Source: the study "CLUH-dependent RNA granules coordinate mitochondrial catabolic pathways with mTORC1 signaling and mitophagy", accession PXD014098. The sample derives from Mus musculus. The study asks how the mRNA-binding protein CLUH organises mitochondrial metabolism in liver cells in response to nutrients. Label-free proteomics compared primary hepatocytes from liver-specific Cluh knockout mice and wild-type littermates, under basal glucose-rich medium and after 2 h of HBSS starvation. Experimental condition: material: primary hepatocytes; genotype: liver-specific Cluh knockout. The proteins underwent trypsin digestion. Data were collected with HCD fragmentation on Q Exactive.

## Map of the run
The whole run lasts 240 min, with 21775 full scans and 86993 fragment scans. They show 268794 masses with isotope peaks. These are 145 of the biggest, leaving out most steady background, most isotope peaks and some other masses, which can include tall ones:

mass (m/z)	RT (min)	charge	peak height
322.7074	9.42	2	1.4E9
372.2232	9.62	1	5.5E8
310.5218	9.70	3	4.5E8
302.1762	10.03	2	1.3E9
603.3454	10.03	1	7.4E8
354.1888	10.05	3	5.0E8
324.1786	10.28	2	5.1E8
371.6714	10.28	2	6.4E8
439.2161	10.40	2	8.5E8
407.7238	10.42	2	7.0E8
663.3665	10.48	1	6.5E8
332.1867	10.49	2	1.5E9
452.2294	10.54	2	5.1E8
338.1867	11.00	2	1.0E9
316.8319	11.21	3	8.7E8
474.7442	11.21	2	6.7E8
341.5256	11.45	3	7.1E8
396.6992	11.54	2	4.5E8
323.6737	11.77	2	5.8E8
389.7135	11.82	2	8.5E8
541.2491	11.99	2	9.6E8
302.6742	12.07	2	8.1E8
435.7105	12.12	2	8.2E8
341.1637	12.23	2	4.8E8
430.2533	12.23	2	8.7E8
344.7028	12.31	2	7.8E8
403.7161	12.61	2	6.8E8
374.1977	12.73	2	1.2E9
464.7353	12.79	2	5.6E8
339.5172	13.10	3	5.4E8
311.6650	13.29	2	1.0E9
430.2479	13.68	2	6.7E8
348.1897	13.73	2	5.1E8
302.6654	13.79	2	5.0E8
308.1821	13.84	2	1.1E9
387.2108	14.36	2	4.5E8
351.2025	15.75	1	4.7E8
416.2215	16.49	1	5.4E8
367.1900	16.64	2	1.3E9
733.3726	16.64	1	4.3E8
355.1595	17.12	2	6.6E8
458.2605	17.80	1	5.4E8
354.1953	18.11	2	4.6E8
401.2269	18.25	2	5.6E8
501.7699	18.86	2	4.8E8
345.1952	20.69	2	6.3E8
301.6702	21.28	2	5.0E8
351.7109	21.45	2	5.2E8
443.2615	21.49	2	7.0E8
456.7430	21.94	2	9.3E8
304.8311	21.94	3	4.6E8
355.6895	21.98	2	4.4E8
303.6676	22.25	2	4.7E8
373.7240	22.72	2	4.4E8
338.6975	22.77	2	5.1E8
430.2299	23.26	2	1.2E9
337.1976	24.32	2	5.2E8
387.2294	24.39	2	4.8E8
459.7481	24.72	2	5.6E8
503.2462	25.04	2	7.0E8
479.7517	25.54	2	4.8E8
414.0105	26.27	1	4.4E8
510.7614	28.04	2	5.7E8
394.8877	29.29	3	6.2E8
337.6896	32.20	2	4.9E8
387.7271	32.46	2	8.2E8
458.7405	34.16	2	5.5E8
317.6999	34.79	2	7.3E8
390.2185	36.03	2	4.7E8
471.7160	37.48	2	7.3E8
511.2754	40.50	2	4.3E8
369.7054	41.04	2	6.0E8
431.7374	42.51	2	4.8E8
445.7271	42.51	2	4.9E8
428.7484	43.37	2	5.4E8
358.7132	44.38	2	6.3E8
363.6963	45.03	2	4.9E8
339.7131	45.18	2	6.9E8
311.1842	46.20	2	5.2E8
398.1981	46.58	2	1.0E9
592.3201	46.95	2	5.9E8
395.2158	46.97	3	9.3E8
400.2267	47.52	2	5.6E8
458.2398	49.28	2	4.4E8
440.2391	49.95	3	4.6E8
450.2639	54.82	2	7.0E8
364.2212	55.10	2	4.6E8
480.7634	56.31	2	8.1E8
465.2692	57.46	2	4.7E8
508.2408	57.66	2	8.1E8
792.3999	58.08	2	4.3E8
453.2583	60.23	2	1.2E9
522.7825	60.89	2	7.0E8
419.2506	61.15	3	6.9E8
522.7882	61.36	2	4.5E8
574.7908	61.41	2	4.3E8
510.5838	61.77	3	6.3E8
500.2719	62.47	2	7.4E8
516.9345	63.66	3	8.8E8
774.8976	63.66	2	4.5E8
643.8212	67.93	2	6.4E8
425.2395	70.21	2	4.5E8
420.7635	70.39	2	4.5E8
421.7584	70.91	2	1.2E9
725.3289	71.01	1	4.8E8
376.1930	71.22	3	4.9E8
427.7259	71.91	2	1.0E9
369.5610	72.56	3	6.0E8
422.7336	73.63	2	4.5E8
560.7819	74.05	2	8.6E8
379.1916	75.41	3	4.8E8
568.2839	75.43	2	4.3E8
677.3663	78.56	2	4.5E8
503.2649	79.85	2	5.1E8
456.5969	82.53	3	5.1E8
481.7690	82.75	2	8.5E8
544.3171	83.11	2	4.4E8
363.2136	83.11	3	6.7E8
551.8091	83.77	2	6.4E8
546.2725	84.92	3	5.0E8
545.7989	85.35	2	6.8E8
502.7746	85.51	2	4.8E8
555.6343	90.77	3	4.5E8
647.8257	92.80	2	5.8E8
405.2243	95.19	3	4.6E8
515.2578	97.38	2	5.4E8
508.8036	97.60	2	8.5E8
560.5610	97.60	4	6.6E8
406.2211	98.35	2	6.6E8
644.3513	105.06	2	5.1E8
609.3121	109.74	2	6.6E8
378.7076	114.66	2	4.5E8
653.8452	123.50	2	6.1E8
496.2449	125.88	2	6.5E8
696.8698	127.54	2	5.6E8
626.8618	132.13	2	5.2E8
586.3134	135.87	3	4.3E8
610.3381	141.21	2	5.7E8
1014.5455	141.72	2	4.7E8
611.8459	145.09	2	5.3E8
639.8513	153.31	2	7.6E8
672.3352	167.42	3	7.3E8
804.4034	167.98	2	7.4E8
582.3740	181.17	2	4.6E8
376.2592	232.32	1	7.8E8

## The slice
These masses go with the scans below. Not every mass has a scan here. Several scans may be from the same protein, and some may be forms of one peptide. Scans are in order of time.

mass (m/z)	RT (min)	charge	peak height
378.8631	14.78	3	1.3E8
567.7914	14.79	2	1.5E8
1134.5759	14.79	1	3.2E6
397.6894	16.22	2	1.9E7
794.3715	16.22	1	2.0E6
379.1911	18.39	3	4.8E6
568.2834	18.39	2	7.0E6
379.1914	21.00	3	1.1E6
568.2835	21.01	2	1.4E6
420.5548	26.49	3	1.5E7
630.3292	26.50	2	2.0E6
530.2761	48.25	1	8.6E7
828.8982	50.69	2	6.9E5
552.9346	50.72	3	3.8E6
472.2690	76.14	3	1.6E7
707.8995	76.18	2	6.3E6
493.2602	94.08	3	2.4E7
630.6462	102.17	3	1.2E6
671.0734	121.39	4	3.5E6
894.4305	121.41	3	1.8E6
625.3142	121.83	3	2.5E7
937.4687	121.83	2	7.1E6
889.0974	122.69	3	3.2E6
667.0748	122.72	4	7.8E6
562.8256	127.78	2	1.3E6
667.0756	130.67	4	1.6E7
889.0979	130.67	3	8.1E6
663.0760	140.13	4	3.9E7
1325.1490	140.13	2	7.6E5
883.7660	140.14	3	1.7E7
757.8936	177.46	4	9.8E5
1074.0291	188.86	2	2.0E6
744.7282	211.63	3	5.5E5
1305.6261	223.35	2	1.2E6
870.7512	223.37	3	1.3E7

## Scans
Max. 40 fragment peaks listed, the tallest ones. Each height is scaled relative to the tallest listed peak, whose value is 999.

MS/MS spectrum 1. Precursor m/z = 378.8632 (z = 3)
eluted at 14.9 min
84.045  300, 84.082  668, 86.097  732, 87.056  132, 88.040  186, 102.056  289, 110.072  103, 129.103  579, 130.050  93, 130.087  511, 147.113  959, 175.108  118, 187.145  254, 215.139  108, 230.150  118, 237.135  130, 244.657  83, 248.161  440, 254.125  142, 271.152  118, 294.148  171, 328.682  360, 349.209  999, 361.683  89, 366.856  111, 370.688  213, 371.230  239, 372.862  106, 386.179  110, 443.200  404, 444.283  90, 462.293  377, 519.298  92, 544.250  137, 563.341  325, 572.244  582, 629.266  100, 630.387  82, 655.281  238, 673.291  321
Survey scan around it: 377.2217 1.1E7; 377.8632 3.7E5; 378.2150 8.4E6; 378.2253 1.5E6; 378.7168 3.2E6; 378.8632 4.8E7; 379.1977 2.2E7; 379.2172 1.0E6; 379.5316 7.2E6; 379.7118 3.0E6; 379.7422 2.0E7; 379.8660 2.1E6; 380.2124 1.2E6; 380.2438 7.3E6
Assigned peaks: imm(E-H2O) at 84.045; imm(K-NH3) at 84.082; imm(L/I) at 86.097; a1 at 87.056; imm(D) at 88.040; imm(E) at 102.056; y1-H2O at 129.103; y1-NH3 at 130.087; y1 at 147.113; y3++ at 175.108; internal-TL-CO at 187.145; internal-TL at 215.139; y2-H2O at 230.150; y2 at 248.161; b2-NH3 at 254.125; b2 at 271.152; y3 at 349.209; precursor-H2O+++ at 372.862; b3 at 386.179; b4 at 443.200; y4-H2O at 444.283; y4 at 462.293; a5 at 544.250; y5 at 563.341; b5 at 572.244; b6-H2O at 655.281; b6 at 673.291
Peptide call: NRDGETLTTK (firm, 99%)
From: Adrenodoxin, mitochondrial (Fdx1, P46656)

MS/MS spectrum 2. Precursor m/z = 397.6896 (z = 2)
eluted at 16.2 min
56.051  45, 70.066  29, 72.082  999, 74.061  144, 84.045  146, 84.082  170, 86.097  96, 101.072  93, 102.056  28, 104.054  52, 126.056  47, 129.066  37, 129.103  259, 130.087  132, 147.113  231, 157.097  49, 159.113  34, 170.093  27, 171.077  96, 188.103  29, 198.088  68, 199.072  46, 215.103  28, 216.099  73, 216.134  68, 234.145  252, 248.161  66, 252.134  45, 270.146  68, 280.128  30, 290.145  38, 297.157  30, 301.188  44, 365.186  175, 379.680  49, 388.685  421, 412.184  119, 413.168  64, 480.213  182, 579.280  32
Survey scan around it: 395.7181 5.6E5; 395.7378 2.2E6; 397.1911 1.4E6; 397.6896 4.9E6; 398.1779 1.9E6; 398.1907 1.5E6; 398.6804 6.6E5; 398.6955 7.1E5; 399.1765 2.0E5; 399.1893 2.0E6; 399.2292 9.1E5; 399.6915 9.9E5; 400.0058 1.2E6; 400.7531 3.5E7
Assigned peaks: imm(V) at 72.082; imm(Q-NH3) at 84.045; imm(K-NH3) at 84.082; a1 at 101.072; imm(M) at 104.054; y1-H2O at 129.103; y1-NH3 at 130.087; y1 at 147.113; a2 at 188.103; b2-H2O at 198.088; b2-NH3 at 199.072; internal-VD at 215.103; b2 at 216.099; y2-H2O at 216.134; y2 at 234.145; y5++ at 290.145; b3-H2O at 297.157; y3 at 365.186; precursor-H2O++ at 388.685; b4-H2O at 412.184; b4-NH3 at 413.168; y4 at 480.213; y5 at 579.280
Peptide call: QSVDMSK (firm, 99%)
From: Adrenodoxin, mitochondrial (Fdx1, P46656)

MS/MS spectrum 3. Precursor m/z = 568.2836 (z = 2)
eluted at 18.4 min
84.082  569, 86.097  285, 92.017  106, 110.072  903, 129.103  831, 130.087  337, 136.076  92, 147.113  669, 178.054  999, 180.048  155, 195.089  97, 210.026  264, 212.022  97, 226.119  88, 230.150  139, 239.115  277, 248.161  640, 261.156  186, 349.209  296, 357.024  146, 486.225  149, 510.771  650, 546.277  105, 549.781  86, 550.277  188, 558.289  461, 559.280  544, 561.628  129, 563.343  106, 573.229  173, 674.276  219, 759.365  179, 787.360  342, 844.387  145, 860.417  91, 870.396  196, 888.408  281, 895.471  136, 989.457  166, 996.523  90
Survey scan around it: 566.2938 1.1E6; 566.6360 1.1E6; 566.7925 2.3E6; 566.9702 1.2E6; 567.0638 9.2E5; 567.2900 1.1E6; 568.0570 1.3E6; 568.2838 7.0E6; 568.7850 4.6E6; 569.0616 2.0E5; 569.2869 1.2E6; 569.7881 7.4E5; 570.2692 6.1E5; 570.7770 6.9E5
Relative to scan 1, this peptide measures about 0.98 Da heavier. The peaks in common include scan 1's y1, y2, y3 and y5. Moved by the same mass: scan 1's b5 to 573.229, b6 to 674.276.
Assigned peaks: imm(K-NH3) at 84.082; imm(L/I) at 86.097; y1-H2O at 129.103; y1-NH3 at 130.087; y1 at 147.113; y2-H2O at 230.150; y2 at 248.161; y3 at 349.209; b9-H2O++ at 486.225; y9++ at 510.771; precursor-H2O++ at 559.280; y5 at 563.343; b5 at 573.229; b6 at 674.276; a7 at 759.365; b7 at 787.360; a8 at 860.417; b8-H2O at 870.396; b8 at 888.408; b9 at 989.457
Peptide call: N(deam)RDGETLTTK (firm, 98%)
From: Adrenodoxin, mitochondrial (Fdx1, P46656)

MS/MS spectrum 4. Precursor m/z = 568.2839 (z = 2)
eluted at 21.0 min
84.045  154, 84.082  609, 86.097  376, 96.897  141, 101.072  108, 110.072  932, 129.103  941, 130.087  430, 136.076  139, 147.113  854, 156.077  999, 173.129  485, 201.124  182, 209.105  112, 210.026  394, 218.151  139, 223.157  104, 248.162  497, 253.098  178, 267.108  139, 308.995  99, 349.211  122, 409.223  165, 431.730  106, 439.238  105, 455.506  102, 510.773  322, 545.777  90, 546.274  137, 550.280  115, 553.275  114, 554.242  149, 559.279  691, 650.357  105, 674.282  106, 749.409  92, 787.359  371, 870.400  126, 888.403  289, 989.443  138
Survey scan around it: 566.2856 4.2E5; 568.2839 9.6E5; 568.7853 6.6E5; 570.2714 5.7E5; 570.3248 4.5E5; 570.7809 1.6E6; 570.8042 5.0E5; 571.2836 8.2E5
The same precursor as scan 3, but 3 min later. Shared peaks include that scan's b6, b7, b8, b9, y1, y2, y3 and y9++.
Assigned peaks: imm(E-H2O) at 84.045; imm(K-NH3) at 84.082; imm(L/I) at 86.097; y1-H2O at 129.103; y1-NH3 at 130.087; y1 at 147.113; y2 at 248.162; y3 at 349.211; y9++ at 510.773; precursor-H2O++ at 559.279; b6 at 674.282; y7 at 749.409; b7 at 787.359; b8-H2O at 870.400; b8 at 888.403; b9 at 989.443
Peptide call: N(deam)RDGETLTTK (firm, 99%)
From: Adrenodoxin, mitochondrial (Fdx1, P46656)

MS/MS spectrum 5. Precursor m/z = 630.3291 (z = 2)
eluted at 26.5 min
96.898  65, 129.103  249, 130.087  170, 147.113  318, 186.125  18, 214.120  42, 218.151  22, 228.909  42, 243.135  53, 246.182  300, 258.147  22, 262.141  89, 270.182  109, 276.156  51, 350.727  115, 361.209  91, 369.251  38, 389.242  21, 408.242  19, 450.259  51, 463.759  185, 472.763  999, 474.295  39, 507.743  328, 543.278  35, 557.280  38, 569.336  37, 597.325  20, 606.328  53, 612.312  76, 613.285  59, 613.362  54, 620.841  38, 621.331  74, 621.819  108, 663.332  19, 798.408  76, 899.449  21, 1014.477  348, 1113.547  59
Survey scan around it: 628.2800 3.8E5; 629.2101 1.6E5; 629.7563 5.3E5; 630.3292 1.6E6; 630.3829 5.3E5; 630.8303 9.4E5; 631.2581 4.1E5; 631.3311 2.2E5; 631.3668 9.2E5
Assigned peaks: y1-H2O at 129.103; y1-NH3 at 130.087; y1 at 147.113; y2 at 246.182; y3 at 361.209; b4 at 450.259; b9++ at 507.743; b10++ at 557.280; a5 at 569.336; b5 at 597.325; precursor-H2O++ at 621.331; precursor-NH3++ at 621.819; y6 at 663.332; b8 at 899.449; b9 at 1014.477; b10 at 1113.547
Peptide call: GRVHFTSNDVK (firm, 99%)
From: Coxsackievirus and adenovirus receptor homolog (Cxadr, P97792)

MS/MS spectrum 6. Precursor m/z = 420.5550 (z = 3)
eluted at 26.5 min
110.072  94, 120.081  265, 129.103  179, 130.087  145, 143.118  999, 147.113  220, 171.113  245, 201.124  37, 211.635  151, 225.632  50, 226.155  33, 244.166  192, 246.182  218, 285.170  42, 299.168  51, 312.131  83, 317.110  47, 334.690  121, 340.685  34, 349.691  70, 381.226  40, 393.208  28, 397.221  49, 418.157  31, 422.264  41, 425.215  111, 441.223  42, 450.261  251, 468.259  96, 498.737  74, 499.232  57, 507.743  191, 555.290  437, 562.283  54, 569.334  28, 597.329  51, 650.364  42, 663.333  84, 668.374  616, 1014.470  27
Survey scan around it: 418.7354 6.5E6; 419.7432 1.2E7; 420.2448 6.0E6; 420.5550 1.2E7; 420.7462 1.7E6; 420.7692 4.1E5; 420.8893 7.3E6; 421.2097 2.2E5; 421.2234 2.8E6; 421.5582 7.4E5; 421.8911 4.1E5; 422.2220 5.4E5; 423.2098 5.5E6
Same neutral mass as scan 5, in a different charge state and at about the same time. The peaks in common include that scan's b4, b5, b9, b9++, y1, y2 and y6.
Assigned peaks: imm(H) at 110.072; imm(F) at 120.081; y1-H2O at 129.103; y1-NH3 at 130.087; y1 at 147.113; b4++ at 225.632; y2 at 246.182; b5++ at 299.168; internal-SND at 317.110; b6-H2O++ at 340.685; b6++ at 349.691; b7++ at 393.208; internal-TSND at 418.157; a4 at 422.264; b8-H2O++ at 441.223; b4 at 450.261; b9-H2O++ at 498.737; b9-NH3++ at 499.232; b9++ at 507.743; y5 at 562.283; a5 at 569.334; b5 at 597.329; y6 at 663.333; b9 at 1014.470
Peptide call: GRVHFTSNDVK (firm, 99%)
From: Coxsackievirus and adenovirus receptor homolog (Cxadr, P97792)

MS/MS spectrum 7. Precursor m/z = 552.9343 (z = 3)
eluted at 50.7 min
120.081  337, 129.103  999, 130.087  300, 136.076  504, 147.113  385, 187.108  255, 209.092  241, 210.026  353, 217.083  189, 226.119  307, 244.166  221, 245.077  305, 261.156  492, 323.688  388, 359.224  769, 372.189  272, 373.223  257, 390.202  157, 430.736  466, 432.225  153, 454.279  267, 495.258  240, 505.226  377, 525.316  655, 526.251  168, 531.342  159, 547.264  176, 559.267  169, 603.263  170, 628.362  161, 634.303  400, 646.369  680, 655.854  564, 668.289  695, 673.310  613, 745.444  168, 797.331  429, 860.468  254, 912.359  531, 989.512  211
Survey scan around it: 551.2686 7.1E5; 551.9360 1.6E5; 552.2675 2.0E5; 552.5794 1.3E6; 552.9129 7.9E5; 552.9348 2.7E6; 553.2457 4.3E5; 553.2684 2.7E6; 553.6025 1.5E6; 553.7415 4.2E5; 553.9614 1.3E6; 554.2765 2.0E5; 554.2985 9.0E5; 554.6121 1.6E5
Assigned peaks: imm(F) at 120.081; y1-H2O at 129.103; y1-NH3 at 130.087; imm(Y) at 136.076; y1 at 147.113; internal-DE-CO at 217.083; internal-DE at 245.077; y2 at 261.156; b5++ at 323.688; y3-H2O at 372.189; b6++ at 373.223; y3 at 390.202; b7++ at 430.736; b8++ at 495.258; y4 at 505.226; b4 at 531.342; precursor-NH3+++ at 547.264; b5-H2O at 628.362; b10++ at 634.303; b5 at 646.369; y5 at 668.289; b6 at 745.444; y6 at 797.331; b7 at 860.468; y7 at 912.359; b8 at 989.512
Peptide call: FRKVDVDEYDENK (firm, 99%)
From: Actin-related protein 2/3 complex subunit 5 (Arpc5, Q9CPW4)

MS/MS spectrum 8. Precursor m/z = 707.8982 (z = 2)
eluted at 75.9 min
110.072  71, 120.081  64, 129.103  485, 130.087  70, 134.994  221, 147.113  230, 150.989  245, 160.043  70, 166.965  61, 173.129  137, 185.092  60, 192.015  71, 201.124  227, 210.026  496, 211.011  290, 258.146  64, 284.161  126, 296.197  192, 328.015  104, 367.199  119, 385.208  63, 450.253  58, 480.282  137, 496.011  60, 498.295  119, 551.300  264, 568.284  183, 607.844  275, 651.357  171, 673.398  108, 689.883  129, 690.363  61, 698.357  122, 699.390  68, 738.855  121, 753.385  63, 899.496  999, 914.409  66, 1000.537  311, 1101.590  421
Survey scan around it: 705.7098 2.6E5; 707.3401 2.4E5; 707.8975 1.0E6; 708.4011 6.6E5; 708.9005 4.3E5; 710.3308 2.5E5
Assigned peaks: y1-H2O at 129.103; y1-NH3 at 130.087; y1 at 147.113; a2 at 173.129; b2 at 201.124; y2-H2O at 258.146; b3-H2O at 296.197; y7++ at 450.253; b5-H2O at 498.295; y9++ at 551.300; y10++ at 607.844; y11++ at 651.357; y5 at 673.398; precursor-NH3++ at 699.390; internal-PEQRIE at 753.385; y7 at 899.496; y8 at 1000.537; y9 at 1101.590
Peptide call: LSITTPEQRIEK (firm, 99%)
From: Coxsackievirus and adenovirus receptor homolog (Cxadr, P97792)

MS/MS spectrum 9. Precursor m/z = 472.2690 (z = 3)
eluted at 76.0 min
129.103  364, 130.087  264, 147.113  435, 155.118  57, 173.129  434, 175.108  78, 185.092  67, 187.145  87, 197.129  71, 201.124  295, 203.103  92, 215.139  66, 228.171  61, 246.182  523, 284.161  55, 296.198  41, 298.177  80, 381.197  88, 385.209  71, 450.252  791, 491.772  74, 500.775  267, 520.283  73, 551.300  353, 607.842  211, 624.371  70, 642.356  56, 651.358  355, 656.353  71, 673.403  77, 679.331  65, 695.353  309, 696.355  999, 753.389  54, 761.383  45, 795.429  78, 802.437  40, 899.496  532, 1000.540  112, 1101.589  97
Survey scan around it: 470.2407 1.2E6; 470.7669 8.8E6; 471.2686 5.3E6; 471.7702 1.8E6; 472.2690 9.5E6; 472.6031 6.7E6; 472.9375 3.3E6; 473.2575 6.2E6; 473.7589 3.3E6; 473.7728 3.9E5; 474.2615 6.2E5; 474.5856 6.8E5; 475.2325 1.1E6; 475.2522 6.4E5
Same neutral mass as scan 8, at another charge and at about the same time. Recurring here: scan 8's y5, y7, y7++, y8, y9, y9++, y10++ and y11++.
Assigned peaks: y1-H2O at 129.103; y1-NH3 at 130.087; y1 at 147.113; a2 at 173.129; internal-TT-CO at 175.108; internal-TT-H2O at 185.092; internal-IT-CO at 187.145; internal-IT-H2O at 197.129; b2 at 201.124; internal-TT at 203.103; internal-IT at 215.139; b3-H2O at 296.198; y7++ at 450.252; y8-H2O++ at 491.772; y8++ at 500.775; y9++ at 551.300; y10++ at 607.842; y11-H2O++ at 642.356; y11++ at 651.358; y5 at 673.403; internal-PEQRIE at 753.389; y6 at 802.437; y7 at 899.496; y8 at 1000.540; y9 at 1101.589
Peptide call: LSITTPEQRIEK (firm, 99%)
From: Coxsackievirus and adenovirus receptor homolog (Cxadr, P97792)

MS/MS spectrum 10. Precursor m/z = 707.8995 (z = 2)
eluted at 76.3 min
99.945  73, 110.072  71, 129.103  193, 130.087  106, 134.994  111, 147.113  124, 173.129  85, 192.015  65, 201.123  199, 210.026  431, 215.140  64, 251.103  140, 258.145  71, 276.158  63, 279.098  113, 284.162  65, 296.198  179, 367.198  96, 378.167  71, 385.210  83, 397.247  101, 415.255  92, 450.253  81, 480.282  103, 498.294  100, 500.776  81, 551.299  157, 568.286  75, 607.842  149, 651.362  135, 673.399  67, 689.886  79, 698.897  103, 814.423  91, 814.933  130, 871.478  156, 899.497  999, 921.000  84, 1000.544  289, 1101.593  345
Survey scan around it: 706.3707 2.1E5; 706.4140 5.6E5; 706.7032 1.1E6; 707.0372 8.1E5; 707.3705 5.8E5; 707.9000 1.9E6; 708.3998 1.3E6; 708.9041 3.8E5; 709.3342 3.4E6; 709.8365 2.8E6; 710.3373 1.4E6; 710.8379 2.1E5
Same neutral mass as scan 9, at another charge and at about the same time. Shared peaks include scan 9's y7, y7++, y8, y8++, y9, y9++, y10++ and y11++.
Assigned peaks: y1-H2O at 129.103; y1-NH3 at 130.087; y1 at 147.113; a2 at 173.129; b2 at 201.123; internal-IT at 215.140; y2-H2O at 258.145; y2 at 276.158; b3-H2O at 296.198; b4-H2O at 397.247; b4 at 415.255; y7++ at 450.253; b5-H2O at 498.294; y8++ at 500.776; y9++ at 551.299; y10++ at 607.842; y11++ at 651.362; y5 at 673.399; precursor-H2O++ at 698.897; y7 at 899.497; y8 at 1000.544; y9 at 1101.593
Peptide call: LSITTPEQRIEK (firm, 99%)
From: Coxsackievirus and adenovirus receptor homolog (Cxadr, P97792)

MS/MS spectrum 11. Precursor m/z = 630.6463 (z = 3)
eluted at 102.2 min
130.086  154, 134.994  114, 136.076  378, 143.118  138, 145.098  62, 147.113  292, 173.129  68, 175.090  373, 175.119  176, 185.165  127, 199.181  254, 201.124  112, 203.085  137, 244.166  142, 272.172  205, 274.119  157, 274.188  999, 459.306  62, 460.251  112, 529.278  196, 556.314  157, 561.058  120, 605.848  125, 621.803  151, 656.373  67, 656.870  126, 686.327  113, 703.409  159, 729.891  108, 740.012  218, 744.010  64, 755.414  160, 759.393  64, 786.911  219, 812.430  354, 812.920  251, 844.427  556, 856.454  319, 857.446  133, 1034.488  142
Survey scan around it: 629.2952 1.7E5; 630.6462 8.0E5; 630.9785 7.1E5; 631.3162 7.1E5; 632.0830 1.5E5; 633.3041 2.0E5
Assigned peaks: internal-TV-CO at 173.129; a2 at 175.090; y1 at 175.119; internal-TV at 201.124; b2 at 203.085; y2 at 274.188; y4 at 460.251; y10++ at 556.314; y11++ at 605.848; y12++ at 656.373; y13++ at 729.891; y7 at 759.393; y14++ at 786.911; y15-CH4SO++ at 812.430; y15++ at 844.427; y8 at 856.454; b9 at 1034.488
Peptide call: AMDNM(ox)TVRVPEAVADVR (firm, 99%)
From: Adrenodoxin, mitochondrial (Fdx1, P46656)

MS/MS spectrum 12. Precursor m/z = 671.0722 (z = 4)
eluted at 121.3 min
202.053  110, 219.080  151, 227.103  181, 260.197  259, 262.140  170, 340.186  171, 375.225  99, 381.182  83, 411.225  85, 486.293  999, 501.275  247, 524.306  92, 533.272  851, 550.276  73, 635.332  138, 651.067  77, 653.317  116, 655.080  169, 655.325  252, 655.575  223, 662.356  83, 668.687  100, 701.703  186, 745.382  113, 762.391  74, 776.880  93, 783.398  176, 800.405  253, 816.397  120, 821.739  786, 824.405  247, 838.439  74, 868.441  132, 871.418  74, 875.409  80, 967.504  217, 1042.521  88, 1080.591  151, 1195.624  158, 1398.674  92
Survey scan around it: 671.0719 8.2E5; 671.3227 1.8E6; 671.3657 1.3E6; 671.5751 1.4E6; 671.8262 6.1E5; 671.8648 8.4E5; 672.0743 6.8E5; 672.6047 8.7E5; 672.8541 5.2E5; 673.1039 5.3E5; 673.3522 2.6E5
Assigned peaks: b2 at 219.080; y3 at 381.182; y9-CH4SO++ at 501.275; y9++ at 533.272; y23++++ at 653.317; precursor-CH4SO++++ at 655.080; precursor-CH4SO++++ isotope at 655.325; precursor-CH4SO++++ 2nd isotope at 655.575; y19+++ at 701.703; y20+++ at 745.382; y21+++ at 783.398; y22+++ at 821.739; y15++ at 824.405; b8-CH4SO at 871.418
Peptide call: AM(ox)DNMTVRVPEAVADVRQSVDM(ox)SK (good, 90%)
From: Adrenodoxin, mitochondrial (Fdx1, P46656)

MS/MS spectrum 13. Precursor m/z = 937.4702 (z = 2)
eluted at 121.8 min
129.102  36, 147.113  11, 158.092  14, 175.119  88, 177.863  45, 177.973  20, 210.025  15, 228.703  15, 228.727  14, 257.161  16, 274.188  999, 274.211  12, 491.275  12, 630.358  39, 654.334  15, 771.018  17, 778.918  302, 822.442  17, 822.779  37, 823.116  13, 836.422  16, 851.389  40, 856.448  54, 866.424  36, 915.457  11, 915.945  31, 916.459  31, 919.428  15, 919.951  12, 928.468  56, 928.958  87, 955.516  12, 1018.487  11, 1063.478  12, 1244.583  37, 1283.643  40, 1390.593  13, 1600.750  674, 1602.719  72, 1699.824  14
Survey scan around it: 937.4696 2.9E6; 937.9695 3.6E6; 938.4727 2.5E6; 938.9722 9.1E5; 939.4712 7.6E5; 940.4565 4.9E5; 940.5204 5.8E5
Compared with scan 11, the neutral mass is about 15.99 Da lighter. The peaks in common include that scan's y1, y2 and y8. Moved by the same mass, divided by the ion's charge: scan 11's b9 to 1018.487, y14++ to 778.918, y15++ to 836.422.
Assigned peaks: y1-NH3 at 158.092; y1 at 175.119; y2-NH3 at 257.161; y2 at 274.188; y6 at 630.358; y14++ at 778.918; y15++ at 836.422; y8 at 856.448; b8 at 919.428; precursor-H2O++ at 928.468; precursor-NH3++ at 928.958; y9 at 955.516; b9 at 1018.487; b11 at 1244.583; b15 at 1600.750; b16 at 1699.824
Peptide call: AMDNMTVRVPEAVADVR (good, 90%)
From: Adrenodoxin, mitochondrial (Fdx1, P46656)

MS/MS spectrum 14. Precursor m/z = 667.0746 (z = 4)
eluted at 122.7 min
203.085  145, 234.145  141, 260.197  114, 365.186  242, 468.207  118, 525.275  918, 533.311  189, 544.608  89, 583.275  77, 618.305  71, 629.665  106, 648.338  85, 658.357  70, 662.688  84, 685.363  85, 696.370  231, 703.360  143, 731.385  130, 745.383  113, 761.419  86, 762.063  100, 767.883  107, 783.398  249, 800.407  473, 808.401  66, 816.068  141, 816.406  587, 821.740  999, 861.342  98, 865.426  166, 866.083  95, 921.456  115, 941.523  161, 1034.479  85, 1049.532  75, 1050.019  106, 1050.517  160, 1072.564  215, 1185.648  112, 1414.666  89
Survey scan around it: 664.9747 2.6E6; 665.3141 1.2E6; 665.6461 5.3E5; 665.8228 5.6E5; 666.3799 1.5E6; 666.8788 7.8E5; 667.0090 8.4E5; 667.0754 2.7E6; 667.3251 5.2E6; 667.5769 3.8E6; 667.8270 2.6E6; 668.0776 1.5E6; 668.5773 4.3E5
Compared with scan 12, this peptide measures about 15.99 Da lighter. Recurring here: that scan's y20+++, y21+++ and y22+++. Shifted by that mass, divided by the ion's charge: that scan's b2 to 203.085, y3 to 365.186, y9++ to 525.275, y15++ to 816.406, y19+++ to 696.370.
Assigned peaks: b2 at 203.085; y2 at 234.145; y3 at 365.186; b8++ at 468.207; y9++ at 525.275; y15+++ at 544.608; internal-PEAVAD at 583.275; y11++ at 618.305; y17+++ at 629.665; y18+++ at 662.688; y19+++ at 696.370; y13++ at 703.360; y20+++ at 745.383; y14++ at 767.883; y21+++ at 783.398; y15++ at 816.406; y22+++ at 821.740; y23+++ at 865.426; b9 at 1034.479
Peptide call: AMDNM(ox)TVRVPEAVADVRQSVDMSK (good, 95%)
From: Adrenodoxin, mitochondrial (Fdx1, P46656)
Apparently also in the isolation window: AAQIGAHTLSGAC(cam)LDPAAFK [z=3] - y5 at 533.311; y6 at 648.338; y7 at 761.419; y8 at 921.456

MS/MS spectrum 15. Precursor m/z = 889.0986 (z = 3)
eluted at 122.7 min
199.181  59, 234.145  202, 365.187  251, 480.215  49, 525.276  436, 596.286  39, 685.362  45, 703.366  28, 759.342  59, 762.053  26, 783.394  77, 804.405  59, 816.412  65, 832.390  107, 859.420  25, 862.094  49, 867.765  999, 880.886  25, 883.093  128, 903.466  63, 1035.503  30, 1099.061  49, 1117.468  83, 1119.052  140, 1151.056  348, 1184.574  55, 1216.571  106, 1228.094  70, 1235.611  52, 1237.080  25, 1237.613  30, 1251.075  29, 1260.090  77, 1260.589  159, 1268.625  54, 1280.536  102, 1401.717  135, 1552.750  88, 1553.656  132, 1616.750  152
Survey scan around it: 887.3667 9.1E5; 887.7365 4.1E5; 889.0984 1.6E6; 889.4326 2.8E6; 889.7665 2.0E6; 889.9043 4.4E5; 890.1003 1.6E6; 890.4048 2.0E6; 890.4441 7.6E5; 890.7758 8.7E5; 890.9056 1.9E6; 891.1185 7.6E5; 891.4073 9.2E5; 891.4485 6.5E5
Same neutral mass as scan 14, in a different charge state and at about the same time. Shared peaks include that scan's y2, y3, y9++, y13++, y15++ and y21+++.
Assigned peaks: y2 at 234.145; y3 at 365.187; y4 at 480.215; y9++ at 525.276; y13++ at 703.366; y21+++ at 783.394; y15++ at 816.412; precursor-CH4SO+++ at 867.765; precursor-H2O+++ at 883.093; b19-NH3++ at 1035.503; b21++ at 1151.056; b22++ at 1216.571; y11 at 1235.611; b23-H2O++ at 1251.075; b23++ at 1260.090; b11 at 1260.589; b15-CH4SO at 1552.750; b15 at 1616.750
Peptide call: AMDNM(ox)TVRVPEAVADVRQSVDMSK (tentative, 55%); AM(ox)DNMTVRVPEAVADVRQSVDMSK (speculative, 35%)
The fragments leave the site open.
From: Adrenodoxin, mitochondrial (Fdx1, P46656)

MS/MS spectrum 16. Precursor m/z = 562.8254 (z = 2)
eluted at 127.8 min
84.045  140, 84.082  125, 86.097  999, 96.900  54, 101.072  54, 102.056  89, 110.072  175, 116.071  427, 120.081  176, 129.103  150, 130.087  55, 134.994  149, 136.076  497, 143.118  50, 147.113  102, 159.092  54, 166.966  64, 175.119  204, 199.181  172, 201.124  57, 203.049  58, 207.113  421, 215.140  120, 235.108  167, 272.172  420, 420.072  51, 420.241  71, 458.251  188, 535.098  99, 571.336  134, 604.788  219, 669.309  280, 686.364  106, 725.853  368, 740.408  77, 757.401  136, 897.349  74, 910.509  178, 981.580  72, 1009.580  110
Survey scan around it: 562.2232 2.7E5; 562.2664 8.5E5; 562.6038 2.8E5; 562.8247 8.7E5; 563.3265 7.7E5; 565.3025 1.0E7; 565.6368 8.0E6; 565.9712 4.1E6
Assigned peaks: imm(E-H2O) at 84.045; imm(L/I) at 86.097; imm(E) at 102.056; y1 at 116.071; y2 at 215.140; b7++ at 420.241; b6 at 740.408; b8 at 910.509; a9 at 981.580; b9 at 1009.580
Peptide call: NNRLLEVAVP (fair, 65%)
From: Unconventional myosin-Ib (Myo1b, P46735), if the peptide is right

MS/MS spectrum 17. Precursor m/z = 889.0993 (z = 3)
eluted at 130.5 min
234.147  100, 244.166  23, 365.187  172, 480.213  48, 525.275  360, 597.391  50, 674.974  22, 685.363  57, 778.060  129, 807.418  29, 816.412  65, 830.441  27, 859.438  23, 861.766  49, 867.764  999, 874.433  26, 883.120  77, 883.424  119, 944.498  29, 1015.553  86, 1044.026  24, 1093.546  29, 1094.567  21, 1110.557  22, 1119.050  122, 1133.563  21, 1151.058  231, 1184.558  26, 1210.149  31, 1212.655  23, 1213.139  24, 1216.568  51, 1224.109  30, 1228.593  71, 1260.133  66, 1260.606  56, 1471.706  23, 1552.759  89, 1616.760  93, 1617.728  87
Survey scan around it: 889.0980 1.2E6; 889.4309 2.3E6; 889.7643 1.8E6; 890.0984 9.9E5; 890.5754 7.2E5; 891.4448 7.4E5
The same neutral mass as scan 14, in a different charge state, but 8 min later. A modification may sit on another residue here, which would move the fragments between the two sites. Shared peaks include that scan's y2, y3, y9++ and y15++.
Assigned peaks: y2 at 234.147; y3 at 365.187; y4 at 480.213; y9++ at 525.275; y15++ at 816.412; precursor-CH4SO+++ at 867.764; precursor-NH3+++ at 883.424; b20++ at 1093.546; b21++ at 1151.058; b22++ at 1216.568; y22++ at 1224.109; b15-CH4SO at 1552.759; b15 at 1616.760
Peptide call: AM(ox)DNMTVRVPEAVADVRQSVDMSK (fair, 75%); AMDNM(ox)TVRVPEAVADVRQSVDMSK (speculative, 15%)
The fragments leave the site open.
From: Adrenodoxin, mitochondrial (Fdx1, P46656)

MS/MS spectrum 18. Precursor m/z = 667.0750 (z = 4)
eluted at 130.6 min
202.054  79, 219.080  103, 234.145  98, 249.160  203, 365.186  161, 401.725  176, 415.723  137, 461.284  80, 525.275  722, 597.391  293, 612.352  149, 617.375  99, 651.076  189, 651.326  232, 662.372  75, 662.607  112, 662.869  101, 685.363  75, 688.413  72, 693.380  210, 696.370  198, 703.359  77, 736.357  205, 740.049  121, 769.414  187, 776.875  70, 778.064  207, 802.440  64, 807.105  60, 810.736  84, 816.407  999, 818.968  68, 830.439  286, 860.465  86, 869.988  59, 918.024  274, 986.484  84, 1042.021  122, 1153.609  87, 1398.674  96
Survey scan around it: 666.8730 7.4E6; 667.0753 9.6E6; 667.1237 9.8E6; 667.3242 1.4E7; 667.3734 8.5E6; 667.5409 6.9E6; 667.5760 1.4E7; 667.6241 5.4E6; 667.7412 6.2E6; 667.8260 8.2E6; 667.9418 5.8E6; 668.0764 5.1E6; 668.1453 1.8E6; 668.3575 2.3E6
The same precursor as scan 14, but 8 min later. A modification may sit on another residue here, which would move the fragments between the two sites. Shared peaks include that scan's y2, y3, y9++, y13++, y15++ and y19+++.
Assigned peaks: b2 at 219.080; y2 at 234.145; y3 at 365.186; y9++ at 525.275; precursor-CH4SO++++ at 651.076; precursor-CH4SO++++ isotope at 651.326; y19+++ at 696.370; y13++ at 703.359; y20+++ at 740.049; y21+++ at 778.064; y15++ at 816.407
Peptide call: AM(ox)DNMTVRVPEAVADVRQSVDMSK (good, 85%)
From: Adrenodoxin, mitochondrial (Fdx1, P46656)
Apparently also in the isolation window: YLDEDTVYHLQPSGRFVIGGPQGDAGVTGRK [z=5] - y4 at 461.284; y6 at 617.375; y7 at 688.413; y9 at 860.465

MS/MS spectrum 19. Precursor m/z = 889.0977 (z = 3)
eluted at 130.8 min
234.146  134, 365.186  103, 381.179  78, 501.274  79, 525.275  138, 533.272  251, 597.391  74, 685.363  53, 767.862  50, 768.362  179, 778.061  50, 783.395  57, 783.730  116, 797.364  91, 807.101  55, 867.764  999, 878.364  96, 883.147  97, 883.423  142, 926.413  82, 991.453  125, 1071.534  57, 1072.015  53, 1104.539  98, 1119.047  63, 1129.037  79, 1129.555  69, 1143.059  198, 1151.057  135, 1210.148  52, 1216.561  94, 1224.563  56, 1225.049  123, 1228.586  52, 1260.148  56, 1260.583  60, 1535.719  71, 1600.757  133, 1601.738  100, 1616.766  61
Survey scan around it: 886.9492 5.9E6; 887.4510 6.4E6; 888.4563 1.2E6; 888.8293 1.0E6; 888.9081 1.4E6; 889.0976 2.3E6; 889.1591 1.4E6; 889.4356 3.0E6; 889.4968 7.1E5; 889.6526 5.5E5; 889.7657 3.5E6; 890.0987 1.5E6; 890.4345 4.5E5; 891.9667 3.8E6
Assigned peaks: y2 at 234.146; y3 at 365.186; y9++ at 525.275; y21+++ at 783.395; y21+++ isotope at 783.730; precursor-CH4SO+++ at 867.764; precursor-NH3+++ at 883.423; b21++ at 1151.057; b22++ at 1216.561; b11 at 1260.583; b15 at 1616.766
Peptide call: AMDNM(ox)TVRVPEAVADVRQSVDMSK (speculative, 30%); AM(ox)DNMTVRVPEAVADVRQSVDMSK (speculative, 25%); AMDNMTVRVPEAVADVRQSVDM(ox)SK (speculative, 5%)
The fragments leave the site open.
From: Adrenodoxin, mitochondrial (Fdx1, P46656), if the peptide is right

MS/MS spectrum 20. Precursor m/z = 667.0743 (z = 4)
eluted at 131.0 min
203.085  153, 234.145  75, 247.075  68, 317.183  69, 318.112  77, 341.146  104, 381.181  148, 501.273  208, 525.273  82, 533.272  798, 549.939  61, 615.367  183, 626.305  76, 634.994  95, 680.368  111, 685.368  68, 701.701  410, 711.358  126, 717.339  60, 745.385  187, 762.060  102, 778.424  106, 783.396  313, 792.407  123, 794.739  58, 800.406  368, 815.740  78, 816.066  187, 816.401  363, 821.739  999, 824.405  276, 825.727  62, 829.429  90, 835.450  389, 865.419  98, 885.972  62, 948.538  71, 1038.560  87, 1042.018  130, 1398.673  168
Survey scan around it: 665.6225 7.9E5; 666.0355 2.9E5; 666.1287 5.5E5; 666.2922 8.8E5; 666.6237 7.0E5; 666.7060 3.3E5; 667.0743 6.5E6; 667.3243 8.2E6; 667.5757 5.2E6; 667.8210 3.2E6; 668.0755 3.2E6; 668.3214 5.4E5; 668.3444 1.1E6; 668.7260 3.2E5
Same precursor as scan 14, but 8 min later. A modification may sit on another residue here, which would move the fragments between the two sites. The peaks in common include that scan's b2, y2, y20+++, y21+++, y22+++ and y23+++.
Assigned peaks: b2 at 203.085; y2 at 234.145; internal-MD at 247.075; y3-CH4SO at 317.183; b3 at 318.112; y3 at 381.181; y9-CH4SO++ at 501.273; y9++ at 533.272; y15+++ at 549.939; y11++ at 626.305; y17+++ at 634.994; y19+++ at 701.701; y13++ at 711.358; y20+++ at 745.385; y21+++ at 783.396; y15-CH4SO++ at 792.407; y22+++ at 821.739; y15++ at 824.405; y23+++ at 865.419
Peptide call: AMDNMTVRVPEAVADVRQSVDM(ox)SK (firm, 99%)
From: Adrenodoxin, mitochondrial (Fdx1, P46656)

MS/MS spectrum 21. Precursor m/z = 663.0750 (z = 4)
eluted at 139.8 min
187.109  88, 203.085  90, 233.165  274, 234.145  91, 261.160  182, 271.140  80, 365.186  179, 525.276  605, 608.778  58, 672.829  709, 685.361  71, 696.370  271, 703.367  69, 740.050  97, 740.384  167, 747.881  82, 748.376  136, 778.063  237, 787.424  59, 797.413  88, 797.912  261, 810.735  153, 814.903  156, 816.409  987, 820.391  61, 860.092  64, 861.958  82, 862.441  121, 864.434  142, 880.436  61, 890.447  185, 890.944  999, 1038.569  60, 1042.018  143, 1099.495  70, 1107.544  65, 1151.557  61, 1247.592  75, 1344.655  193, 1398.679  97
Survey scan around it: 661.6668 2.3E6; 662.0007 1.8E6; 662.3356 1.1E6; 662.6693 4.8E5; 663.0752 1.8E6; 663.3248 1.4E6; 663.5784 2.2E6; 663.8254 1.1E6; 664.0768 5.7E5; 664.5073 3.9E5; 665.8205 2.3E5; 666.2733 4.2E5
Against scan 20, this peptide measures about 16.00 Da lighter. Shared peaks include scan 20's b2 and y2. Shifted by that mass, divided by the ion's charge: scan 20's y3 to 365.186, y9++ to 525.276, y13++ to 703.367, y15++ to 816.409, y19+++ to 696.370.
Assigned peaks: b2 at 203.085; y2 at 234.145; y3 at 365.186; y9++ at 525.276; y19+++ at 696.370; y13++ at 703.367; y20+++ at 740.050; y20+++ isotope at 740.384; y21+++ at 778.063; y15++ at 816.409; y23+++ at 860.092
Peptide call: AMDNMTVRVPEAVADVRQSVDMSK (good, 90%)
From: Adrenodoxin, mitochondrial (Fdx1, P46656)

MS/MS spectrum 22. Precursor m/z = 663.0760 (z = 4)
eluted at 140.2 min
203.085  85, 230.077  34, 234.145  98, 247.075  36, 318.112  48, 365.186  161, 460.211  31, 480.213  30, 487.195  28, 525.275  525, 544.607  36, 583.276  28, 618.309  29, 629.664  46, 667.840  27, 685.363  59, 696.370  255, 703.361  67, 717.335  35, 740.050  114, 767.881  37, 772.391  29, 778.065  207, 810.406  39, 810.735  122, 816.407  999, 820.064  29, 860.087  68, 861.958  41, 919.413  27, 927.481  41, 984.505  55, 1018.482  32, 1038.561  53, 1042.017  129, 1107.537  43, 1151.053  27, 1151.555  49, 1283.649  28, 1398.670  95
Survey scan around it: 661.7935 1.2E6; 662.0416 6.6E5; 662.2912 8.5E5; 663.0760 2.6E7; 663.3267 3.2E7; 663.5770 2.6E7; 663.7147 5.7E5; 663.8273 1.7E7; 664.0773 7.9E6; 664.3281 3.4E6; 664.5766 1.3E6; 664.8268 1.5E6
The same precursor as scan 21 and at about the same time. The peaks in common include that scan's y3, y9++, y13++, y15++, y19+++, y20+++, y21+++ and y23+++.
Assigned peaks: b2 at 203.085; internal-DN at 230.077; y2 at 234.145; internal-MD at 247.075; b3 at 318.112; y3 at 365.186; b8++ at 460.211; y4 at 480.213; y9++ at 525.275; y15+++ at 544.607; internal-PEAVAD at 583.276; y11++ at 618.309; y17+++ at 629.664; y12++ at 667.840; y19+++ at 696.370; y13++ at 703.361; y20+++ at 740.050; y14++ at 767.881; y21+++ at 778.065; y15++ at 816.407; y23+++ at 860.087; b8 at 919.413; b9 at 1018.482
Peptide call: AMDNMTVRVPEAVADVRQSVDMSK (firm, 99%)
From: Adrenodoxin, mitochondrial (Fdx1, P46656)

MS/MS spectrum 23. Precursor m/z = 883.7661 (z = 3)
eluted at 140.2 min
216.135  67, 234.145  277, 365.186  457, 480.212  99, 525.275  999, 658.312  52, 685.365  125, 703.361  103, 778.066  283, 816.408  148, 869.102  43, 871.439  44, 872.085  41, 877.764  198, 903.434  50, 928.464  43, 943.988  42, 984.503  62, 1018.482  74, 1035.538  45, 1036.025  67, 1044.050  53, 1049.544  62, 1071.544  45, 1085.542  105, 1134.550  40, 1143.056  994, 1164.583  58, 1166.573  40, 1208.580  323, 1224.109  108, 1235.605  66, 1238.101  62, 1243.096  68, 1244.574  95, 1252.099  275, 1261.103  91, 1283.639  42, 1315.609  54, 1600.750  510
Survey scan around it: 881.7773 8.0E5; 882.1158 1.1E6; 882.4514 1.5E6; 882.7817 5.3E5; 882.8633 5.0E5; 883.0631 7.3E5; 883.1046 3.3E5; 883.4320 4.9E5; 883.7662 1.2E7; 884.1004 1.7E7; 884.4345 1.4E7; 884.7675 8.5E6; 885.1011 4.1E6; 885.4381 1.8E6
The same neutral mass as scan 22, in a different charge state and at about the same time. The peaks in common include that scan's b9, y2, y3, y4, y9++, y13++, y15++ and y21+++.
Assigned peaks: y2-H2O at 216.135; y2 at 234.145; y3 at 365.186; y4 at 480.212; y9++ at 525.275; b12++ at 658.312; y13++ at 703.361; y21+++ at 778.066; y15++ at 816.408; precursor-H2O+++ at 877.764; b17++ at 928.464; y17++ at 943.988; b9 at 1018.482; y19-NH3++ at 1035.538; y19++ at 1044.050; y9 at 1049.544; b20++ at 1085.542; b21-NH3++ at 1134.550; b21++ at 1143.056; b22++ at 1208.580; y22++ at 1224.109; y11 at 1235.605; b23-H2O++ at 1243.096; b11 at 1244.574; b23++ at 1252.099; b12 at 1315.609; b15 at 1600.750
Peptide call: AMDNMTVRVPEAVADVRQSVDMSK (firm, 99%)
From: Adrenodoxin, mitochondrial (Fdx1, P46656)

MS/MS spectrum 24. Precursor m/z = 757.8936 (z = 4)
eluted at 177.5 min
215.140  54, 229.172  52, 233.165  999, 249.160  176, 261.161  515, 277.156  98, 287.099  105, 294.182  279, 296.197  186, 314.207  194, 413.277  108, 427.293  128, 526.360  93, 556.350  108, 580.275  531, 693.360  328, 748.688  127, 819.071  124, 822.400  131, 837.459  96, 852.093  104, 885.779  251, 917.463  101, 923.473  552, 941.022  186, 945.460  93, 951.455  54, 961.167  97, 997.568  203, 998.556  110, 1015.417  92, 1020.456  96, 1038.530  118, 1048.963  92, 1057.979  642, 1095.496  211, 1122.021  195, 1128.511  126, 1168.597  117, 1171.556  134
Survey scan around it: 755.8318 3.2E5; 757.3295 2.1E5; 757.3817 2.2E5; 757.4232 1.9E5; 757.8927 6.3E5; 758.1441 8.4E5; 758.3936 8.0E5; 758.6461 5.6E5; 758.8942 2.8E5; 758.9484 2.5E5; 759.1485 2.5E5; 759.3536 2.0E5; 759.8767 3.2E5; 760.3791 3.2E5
Assigned peaks: internal-LT at 215.140; a2 at 233.165; b2 at 261.161; y2-NH3 at 277.156; internal-GND at 287.099; y2 at 294.182; internal-LTV-H2O at 296.197; internal-LTV at 314.207; internal-TVLV at 413.277; internal-LLTV at 427.293; b5-H2O at 556.350; y5 at 580.275; y6 at 693.360; y22+++ at 819.071; y7 at 822.400; y23+++ at 852.093; y24+++ at 885.779; y25+++ at 923.473; y8 at 951.455; y26+++ at 961.167; y9-H2O at 1020.456; y19-H2O++ at 1048.963; y19++ at 1057.979; y10 at 1095.496; y20++ at 1122.021; b21++ at 1168.597; y21++ at 1171.556
Peptide call: FLLTVLVKPSGTRC(cam)FVDGSEEIGNDFK (firm, 99%)
From: Coxsackievirus and adenovirus receptor homolog (Cxadr, P97792)

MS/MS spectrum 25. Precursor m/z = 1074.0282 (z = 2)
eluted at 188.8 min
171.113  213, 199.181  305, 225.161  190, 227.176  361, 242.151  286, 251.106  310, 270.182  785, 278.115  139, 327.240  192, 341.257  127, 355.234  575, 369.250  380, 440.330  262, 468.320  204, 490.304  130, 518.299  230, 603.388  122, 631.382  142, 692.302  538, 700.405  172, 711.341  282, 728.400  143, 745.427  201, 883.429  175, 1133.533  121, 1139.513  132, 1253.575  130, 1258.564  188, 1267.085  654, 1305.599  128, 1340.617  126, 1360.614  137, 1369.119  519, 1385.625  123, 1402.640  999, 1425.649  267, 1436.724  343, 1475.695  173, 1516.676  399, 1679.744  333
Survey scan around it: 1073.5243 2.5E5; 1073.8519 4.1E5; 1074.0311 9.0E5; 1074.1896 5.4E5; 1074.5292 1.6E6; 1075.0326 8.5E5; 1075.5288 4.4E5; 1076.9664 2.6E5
Assigned peaks: none made
Peptide call: unidentified

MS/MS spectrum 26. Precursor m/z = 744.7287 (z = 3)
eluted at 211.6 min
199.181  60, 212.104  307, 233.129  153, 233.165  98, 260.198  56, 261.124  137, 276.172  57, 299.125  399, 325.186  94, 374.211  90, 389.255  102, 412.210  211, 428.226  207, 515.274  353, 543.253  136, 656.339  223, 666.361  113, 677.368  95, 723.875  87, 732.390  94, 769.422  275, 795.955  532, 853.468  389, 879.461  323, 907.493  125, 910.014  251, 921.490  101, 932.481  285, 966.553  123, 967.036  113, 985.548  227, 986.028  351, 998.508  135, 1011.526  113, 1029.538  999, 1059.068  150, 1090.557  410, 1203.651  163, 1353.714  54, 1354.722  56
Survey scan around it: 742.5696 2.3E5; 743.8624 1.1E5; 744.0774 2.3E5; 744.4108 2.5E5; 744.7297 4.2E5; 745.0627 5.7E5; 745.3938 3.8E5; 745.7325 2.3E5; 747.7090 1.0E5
Assigned peaks: internal-PN at 212.104; internal-PY-CO at 233.129; internal-PY at 261.124; b2 at 276.172; internal-PNL at 325.186; internal-LPY at 374.211; b3 at 389.255; y4 at 428.226; y9++ at 515.274; y5 at 543.253; y6 at 656.339; y12++ at 677.368; b12-NH3++ at 723.875; b6 at 732.390; y7 at 769.422; b7 at 879.461; y8 at 932.481; y9-H2O at 1011.526; y9 at 1029.538; b9 at 1090.557; b10 at 1203.651; y12 at 1353.714; y12 isotope at 1354.722
Peptide call: FKLDLDFPNLPYLIDGSHK (firm, 99%)
From: Glutathione S-transferase Mu 6 (Gstm6, O35660)

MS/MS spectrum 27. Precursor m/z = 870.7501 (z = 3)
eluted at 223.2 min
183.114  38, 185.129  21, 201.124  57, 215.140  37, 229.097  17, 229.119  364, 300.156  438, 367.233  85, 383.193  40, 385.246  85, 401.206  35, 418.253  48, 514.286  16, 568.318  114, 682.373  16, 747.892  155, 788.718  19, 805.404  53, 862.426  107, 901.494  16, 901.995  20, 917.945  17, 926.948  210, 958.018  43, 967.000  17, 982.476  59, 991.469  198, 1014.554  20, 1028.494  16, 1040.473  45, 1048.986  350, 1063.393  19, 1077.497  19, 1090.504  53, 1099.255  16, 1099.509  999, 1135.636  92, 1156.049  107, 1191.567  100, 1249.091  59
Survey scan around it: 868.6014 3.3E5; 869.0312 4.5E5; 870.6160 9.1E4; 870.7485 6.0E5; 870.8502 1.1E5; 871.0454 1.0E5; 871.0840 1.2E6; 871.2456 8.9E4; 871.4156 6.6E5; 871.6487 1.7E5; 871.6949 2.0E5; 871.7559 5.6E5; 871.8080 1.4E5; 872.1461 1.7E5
Assigned peaks: internal-AI at 185.129; a2 at 201.124; internal-IT at 215.140; b2 at 229.119; b3 at 300.156; internal-DAIT at 401.206; y3 at 418.253; b5 at 514.286; y10++ at 568.318; y12++ at 682.373; y13++ at 747.892; y14++ at 805.404; y15++ at 862.426; y16-H2O++ at 917.945; y16++ at 926.948; y17++ at 991.469; y18-NH3++ at 1040.473; y18++ at 1048.986; y19-H2O++ at 1090.504; y19++ at 1099.509; y10 at 1135.636; y20++ at 1156.049; y21++ at 1191.567; y22++ at 1249.091
Peptide call: LDAITDEENDMLDLAFGLTDRSR (firm, 99%)
From: Adrenodoxin, mitochondrial (Fdx1, P46656)

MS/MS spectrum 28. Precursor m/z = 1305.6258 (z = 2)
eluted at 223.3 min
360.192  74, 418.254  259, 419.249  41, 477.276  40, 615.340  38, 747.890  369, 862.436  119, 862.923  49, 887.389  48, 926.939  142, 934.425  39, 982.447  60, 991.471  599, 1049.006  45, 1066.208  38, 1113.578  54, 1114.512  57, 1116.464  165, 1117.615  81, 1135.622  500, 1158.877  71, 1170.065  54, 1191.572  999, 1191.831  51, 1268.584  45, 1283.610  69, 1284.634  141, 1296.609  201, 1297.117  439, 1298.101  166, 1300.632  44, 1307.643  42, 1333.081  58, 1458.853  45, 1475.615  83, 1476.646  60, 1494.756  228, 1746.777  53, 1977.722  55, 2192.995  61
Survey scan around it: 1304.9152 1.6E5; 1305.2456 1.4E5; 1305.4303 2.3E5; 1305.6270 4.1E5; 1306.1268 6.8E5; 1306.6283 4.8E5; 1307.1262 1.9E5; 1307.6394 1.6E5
Same neutral mass as scan 27, at another charge and at about the same time. Recurring here: that scan's y3, y10, y13++, y15++, y16++, y17++ and y21++.
Assigned peaks: y3 at 418.254; y13++ at 747.890; y15++ at 862.436; b8 at 887.389; y16++ at 926.939; y17-H2O++ at 982.447; y17++ at 991.471; b10 at 1116.464; y10-H2O at 1117.615; y10 at 1135.622; y21++ at 1191.572; precursor-H2O++ at 1296.609; precursor-NH3++ at 1297.117; b13 at 1475.615; y13 at 1494.756; b20 at 2192.995
Peptide call: LDAITDEENDMLDLAFGLTDRSR (good, 90%)
From: Adrenodoxin, mitochondrial (Fdx1, P46656)

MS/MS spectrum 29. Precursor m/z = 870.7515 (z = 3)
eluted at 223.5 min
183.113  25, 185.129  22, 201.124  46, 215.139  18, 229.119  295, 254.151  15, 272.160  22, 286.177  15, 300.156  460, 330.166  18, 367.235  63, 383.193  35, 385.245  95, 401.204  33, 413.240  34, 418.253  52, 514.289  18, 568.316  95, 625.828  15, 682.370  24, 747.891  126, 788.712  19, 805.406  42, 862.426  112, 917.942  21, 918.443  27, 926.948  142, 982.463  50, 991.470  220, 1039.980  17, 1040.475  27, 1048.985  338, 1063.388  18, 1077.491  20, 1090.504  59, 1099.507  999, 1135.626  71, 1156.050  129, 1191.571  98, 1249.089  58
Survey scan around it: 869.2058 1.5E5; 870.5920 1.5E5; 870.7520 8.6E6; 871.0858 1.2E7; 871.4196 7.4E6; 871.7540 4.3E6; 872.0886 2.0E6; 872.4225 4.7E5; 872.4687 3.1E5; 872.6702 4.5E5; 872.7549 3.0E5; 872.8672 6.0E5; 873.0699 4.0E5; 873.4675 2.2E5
Same precursor as scan 27 and at about the same time. Shared peaks include scan 27's y15++, y16++, y17++, y18++, y19++, y20++, y21++ and y22++.
Assigned peaks: internal-AI at 185.129; a2 at 201.124; internal-IT at 215.139; b2 at 229.119; a3 at 272.160; internal-AIT at 286.177; b3 at 300.156; internal-ITD at 330.166; a4 at 385.245; internal-DAIT at 401.204; b4 at 413.240; y3 at 418.253; b5 at 514.289; y10++ at 568.316; y11++ at 625.828; y12++ at 682.370; y13++ at 747.891; y14++ at 805.406; y15++ at 862.426; y16-H2O++ at 917.942; y16-NH3++ at 918.443; y16++ at 926.948; y17-H2O++ at 982.463; y17++ at 991.470; y18-H2O++ at 1039.980; y18-NH3++ at 1040.475; y18++ at 1048.985; y19-H2O++ at 1090.504; y19++ at 1099.507; y10 at 1135.626; y20++ at 1156.050; y21++ at 1191.571; y22++ at 1249.089
Peptide call: LDAITDEENDMLDLAFGLTDRSR (firm, 99%)
From: Adrenodoxin, mitochondrial (Fdx1, P46656)

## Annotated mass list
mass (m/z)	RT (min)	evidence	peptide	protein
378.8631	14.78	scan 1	NRDGETLTTK	Fdx1
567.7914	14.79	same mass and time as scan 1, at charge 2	NRDGETLTTK	Fdx1
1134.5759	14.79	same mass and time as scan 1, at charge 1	NRDGETLTTK	Fdx1
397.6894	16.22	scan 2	QSVDMSK	Fdx1
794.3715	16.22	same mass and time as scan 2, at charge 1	QSVDMSK	Fdx1
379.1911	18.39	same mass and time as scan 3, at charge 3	N(deam)RDGETLTTK	Fdx1
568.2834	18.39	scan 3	N(deam)RDGETLTTK	Fdx1
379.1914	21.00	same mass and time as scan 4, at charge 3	N(deam)RDGETLTTK	Fdx1
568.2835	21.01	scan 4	N(deam)RDGETLTTK	Fdx1
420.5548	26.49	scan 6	GRVHFTSNDVK	Cxadr
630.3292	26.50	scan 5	GRVHFTSNDVK	Cxadr
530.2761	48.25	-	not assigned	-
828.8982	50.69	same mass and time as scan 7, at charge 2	FRKVDVDEYDENK	Arpc5
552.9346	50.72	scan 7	FRKVDVDEYDENK	Arpc5
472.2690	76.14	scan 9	LSITTPEQRIEK	Cxadr
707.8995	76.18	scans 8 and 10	LSITTPEQRIEK	Cxadr
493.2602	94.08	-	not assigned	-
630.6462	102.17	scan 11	AMDNM(ox)TVRVPEAVADVR	Fdx1
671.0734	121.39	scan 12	AM(ox)DNMTVRVPEAVADVRQSVDM(ox)SK	Fdx1
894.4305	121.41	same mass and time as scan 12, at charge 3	AM(ox)DNMTVRVPEAVADVRQSVDM(ox)SK	Fdx1
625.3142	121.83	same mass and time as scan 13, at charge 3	AMDNMTVRVPEAVADVR	Fdx1
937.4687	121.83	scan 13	AMDNMTVRVPEAVADVR	Fdx1
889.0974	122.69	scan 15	AMDNM(ox)TVRVPEAVADVRQSVDMSK (site uncertain)	Fdx1
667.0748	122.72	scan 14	AMDNM(ox)TVRVPEAVADVRQSVDMSK	Fdx1
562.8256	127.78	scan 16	NNRLLEVAVP (uncertain)	Myo1b, if the peptide is right
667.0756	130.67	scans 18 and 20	AMDNMTVRVPEAVADVRQSVDM(ox)SK	Fdx1
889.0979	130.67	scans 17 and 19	AM(ox)DNMTVRVPEAVADVRQSVDMSK (site uncertain)	Fdx1
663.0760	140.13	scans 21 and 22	AMDNMTVRVPEAVADVRQSVDMSK	Fdx1
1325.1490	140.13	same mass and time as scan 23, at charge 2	AMDNMTVRVPEAVADVRQSVDMSK	Fdx1
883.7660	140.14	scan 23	AMDNMTVRVPEAVADVRQSVDMSK	Fdx1
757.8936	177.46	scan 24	FLLTVLVKPSGTRC(cam)FVDGSEEIGNDFK	Cxadr
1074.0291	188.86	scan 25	not assigned	-
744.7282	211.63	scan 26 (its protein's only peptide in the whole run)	FKLDLDFPNLPYLIDGSHK	Gstm6 (rests on one peptide)
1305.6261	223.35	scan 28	LDAITDEENDMLDLAFGLTDRSR	Fdx1
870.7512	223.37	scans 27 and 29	LDAITDEENDMLDLAFGLTDRSR	Fdx1

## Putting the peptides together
- Scans 1, 2, 3, 4, 11, 12, 13, 14, 15, 17, 18, 20, 21, 22, 23, 27, 28 and 29: 5 peptides of Adrenodoxin, mitochondrial (Fdx1, P46656). These scans cover residues 77-86, 131-153 and 163-186 of its 188 residues. Scan 19 may belong here too.
- Scans 5, 6, 8, 9, 10 and 24: 3 peptides of Coxsackievirus and adenovirus receptor homolog (Cxadr, P97792). These scans cover residues 20-31, 89-99 and 133-159 of its 365 residues.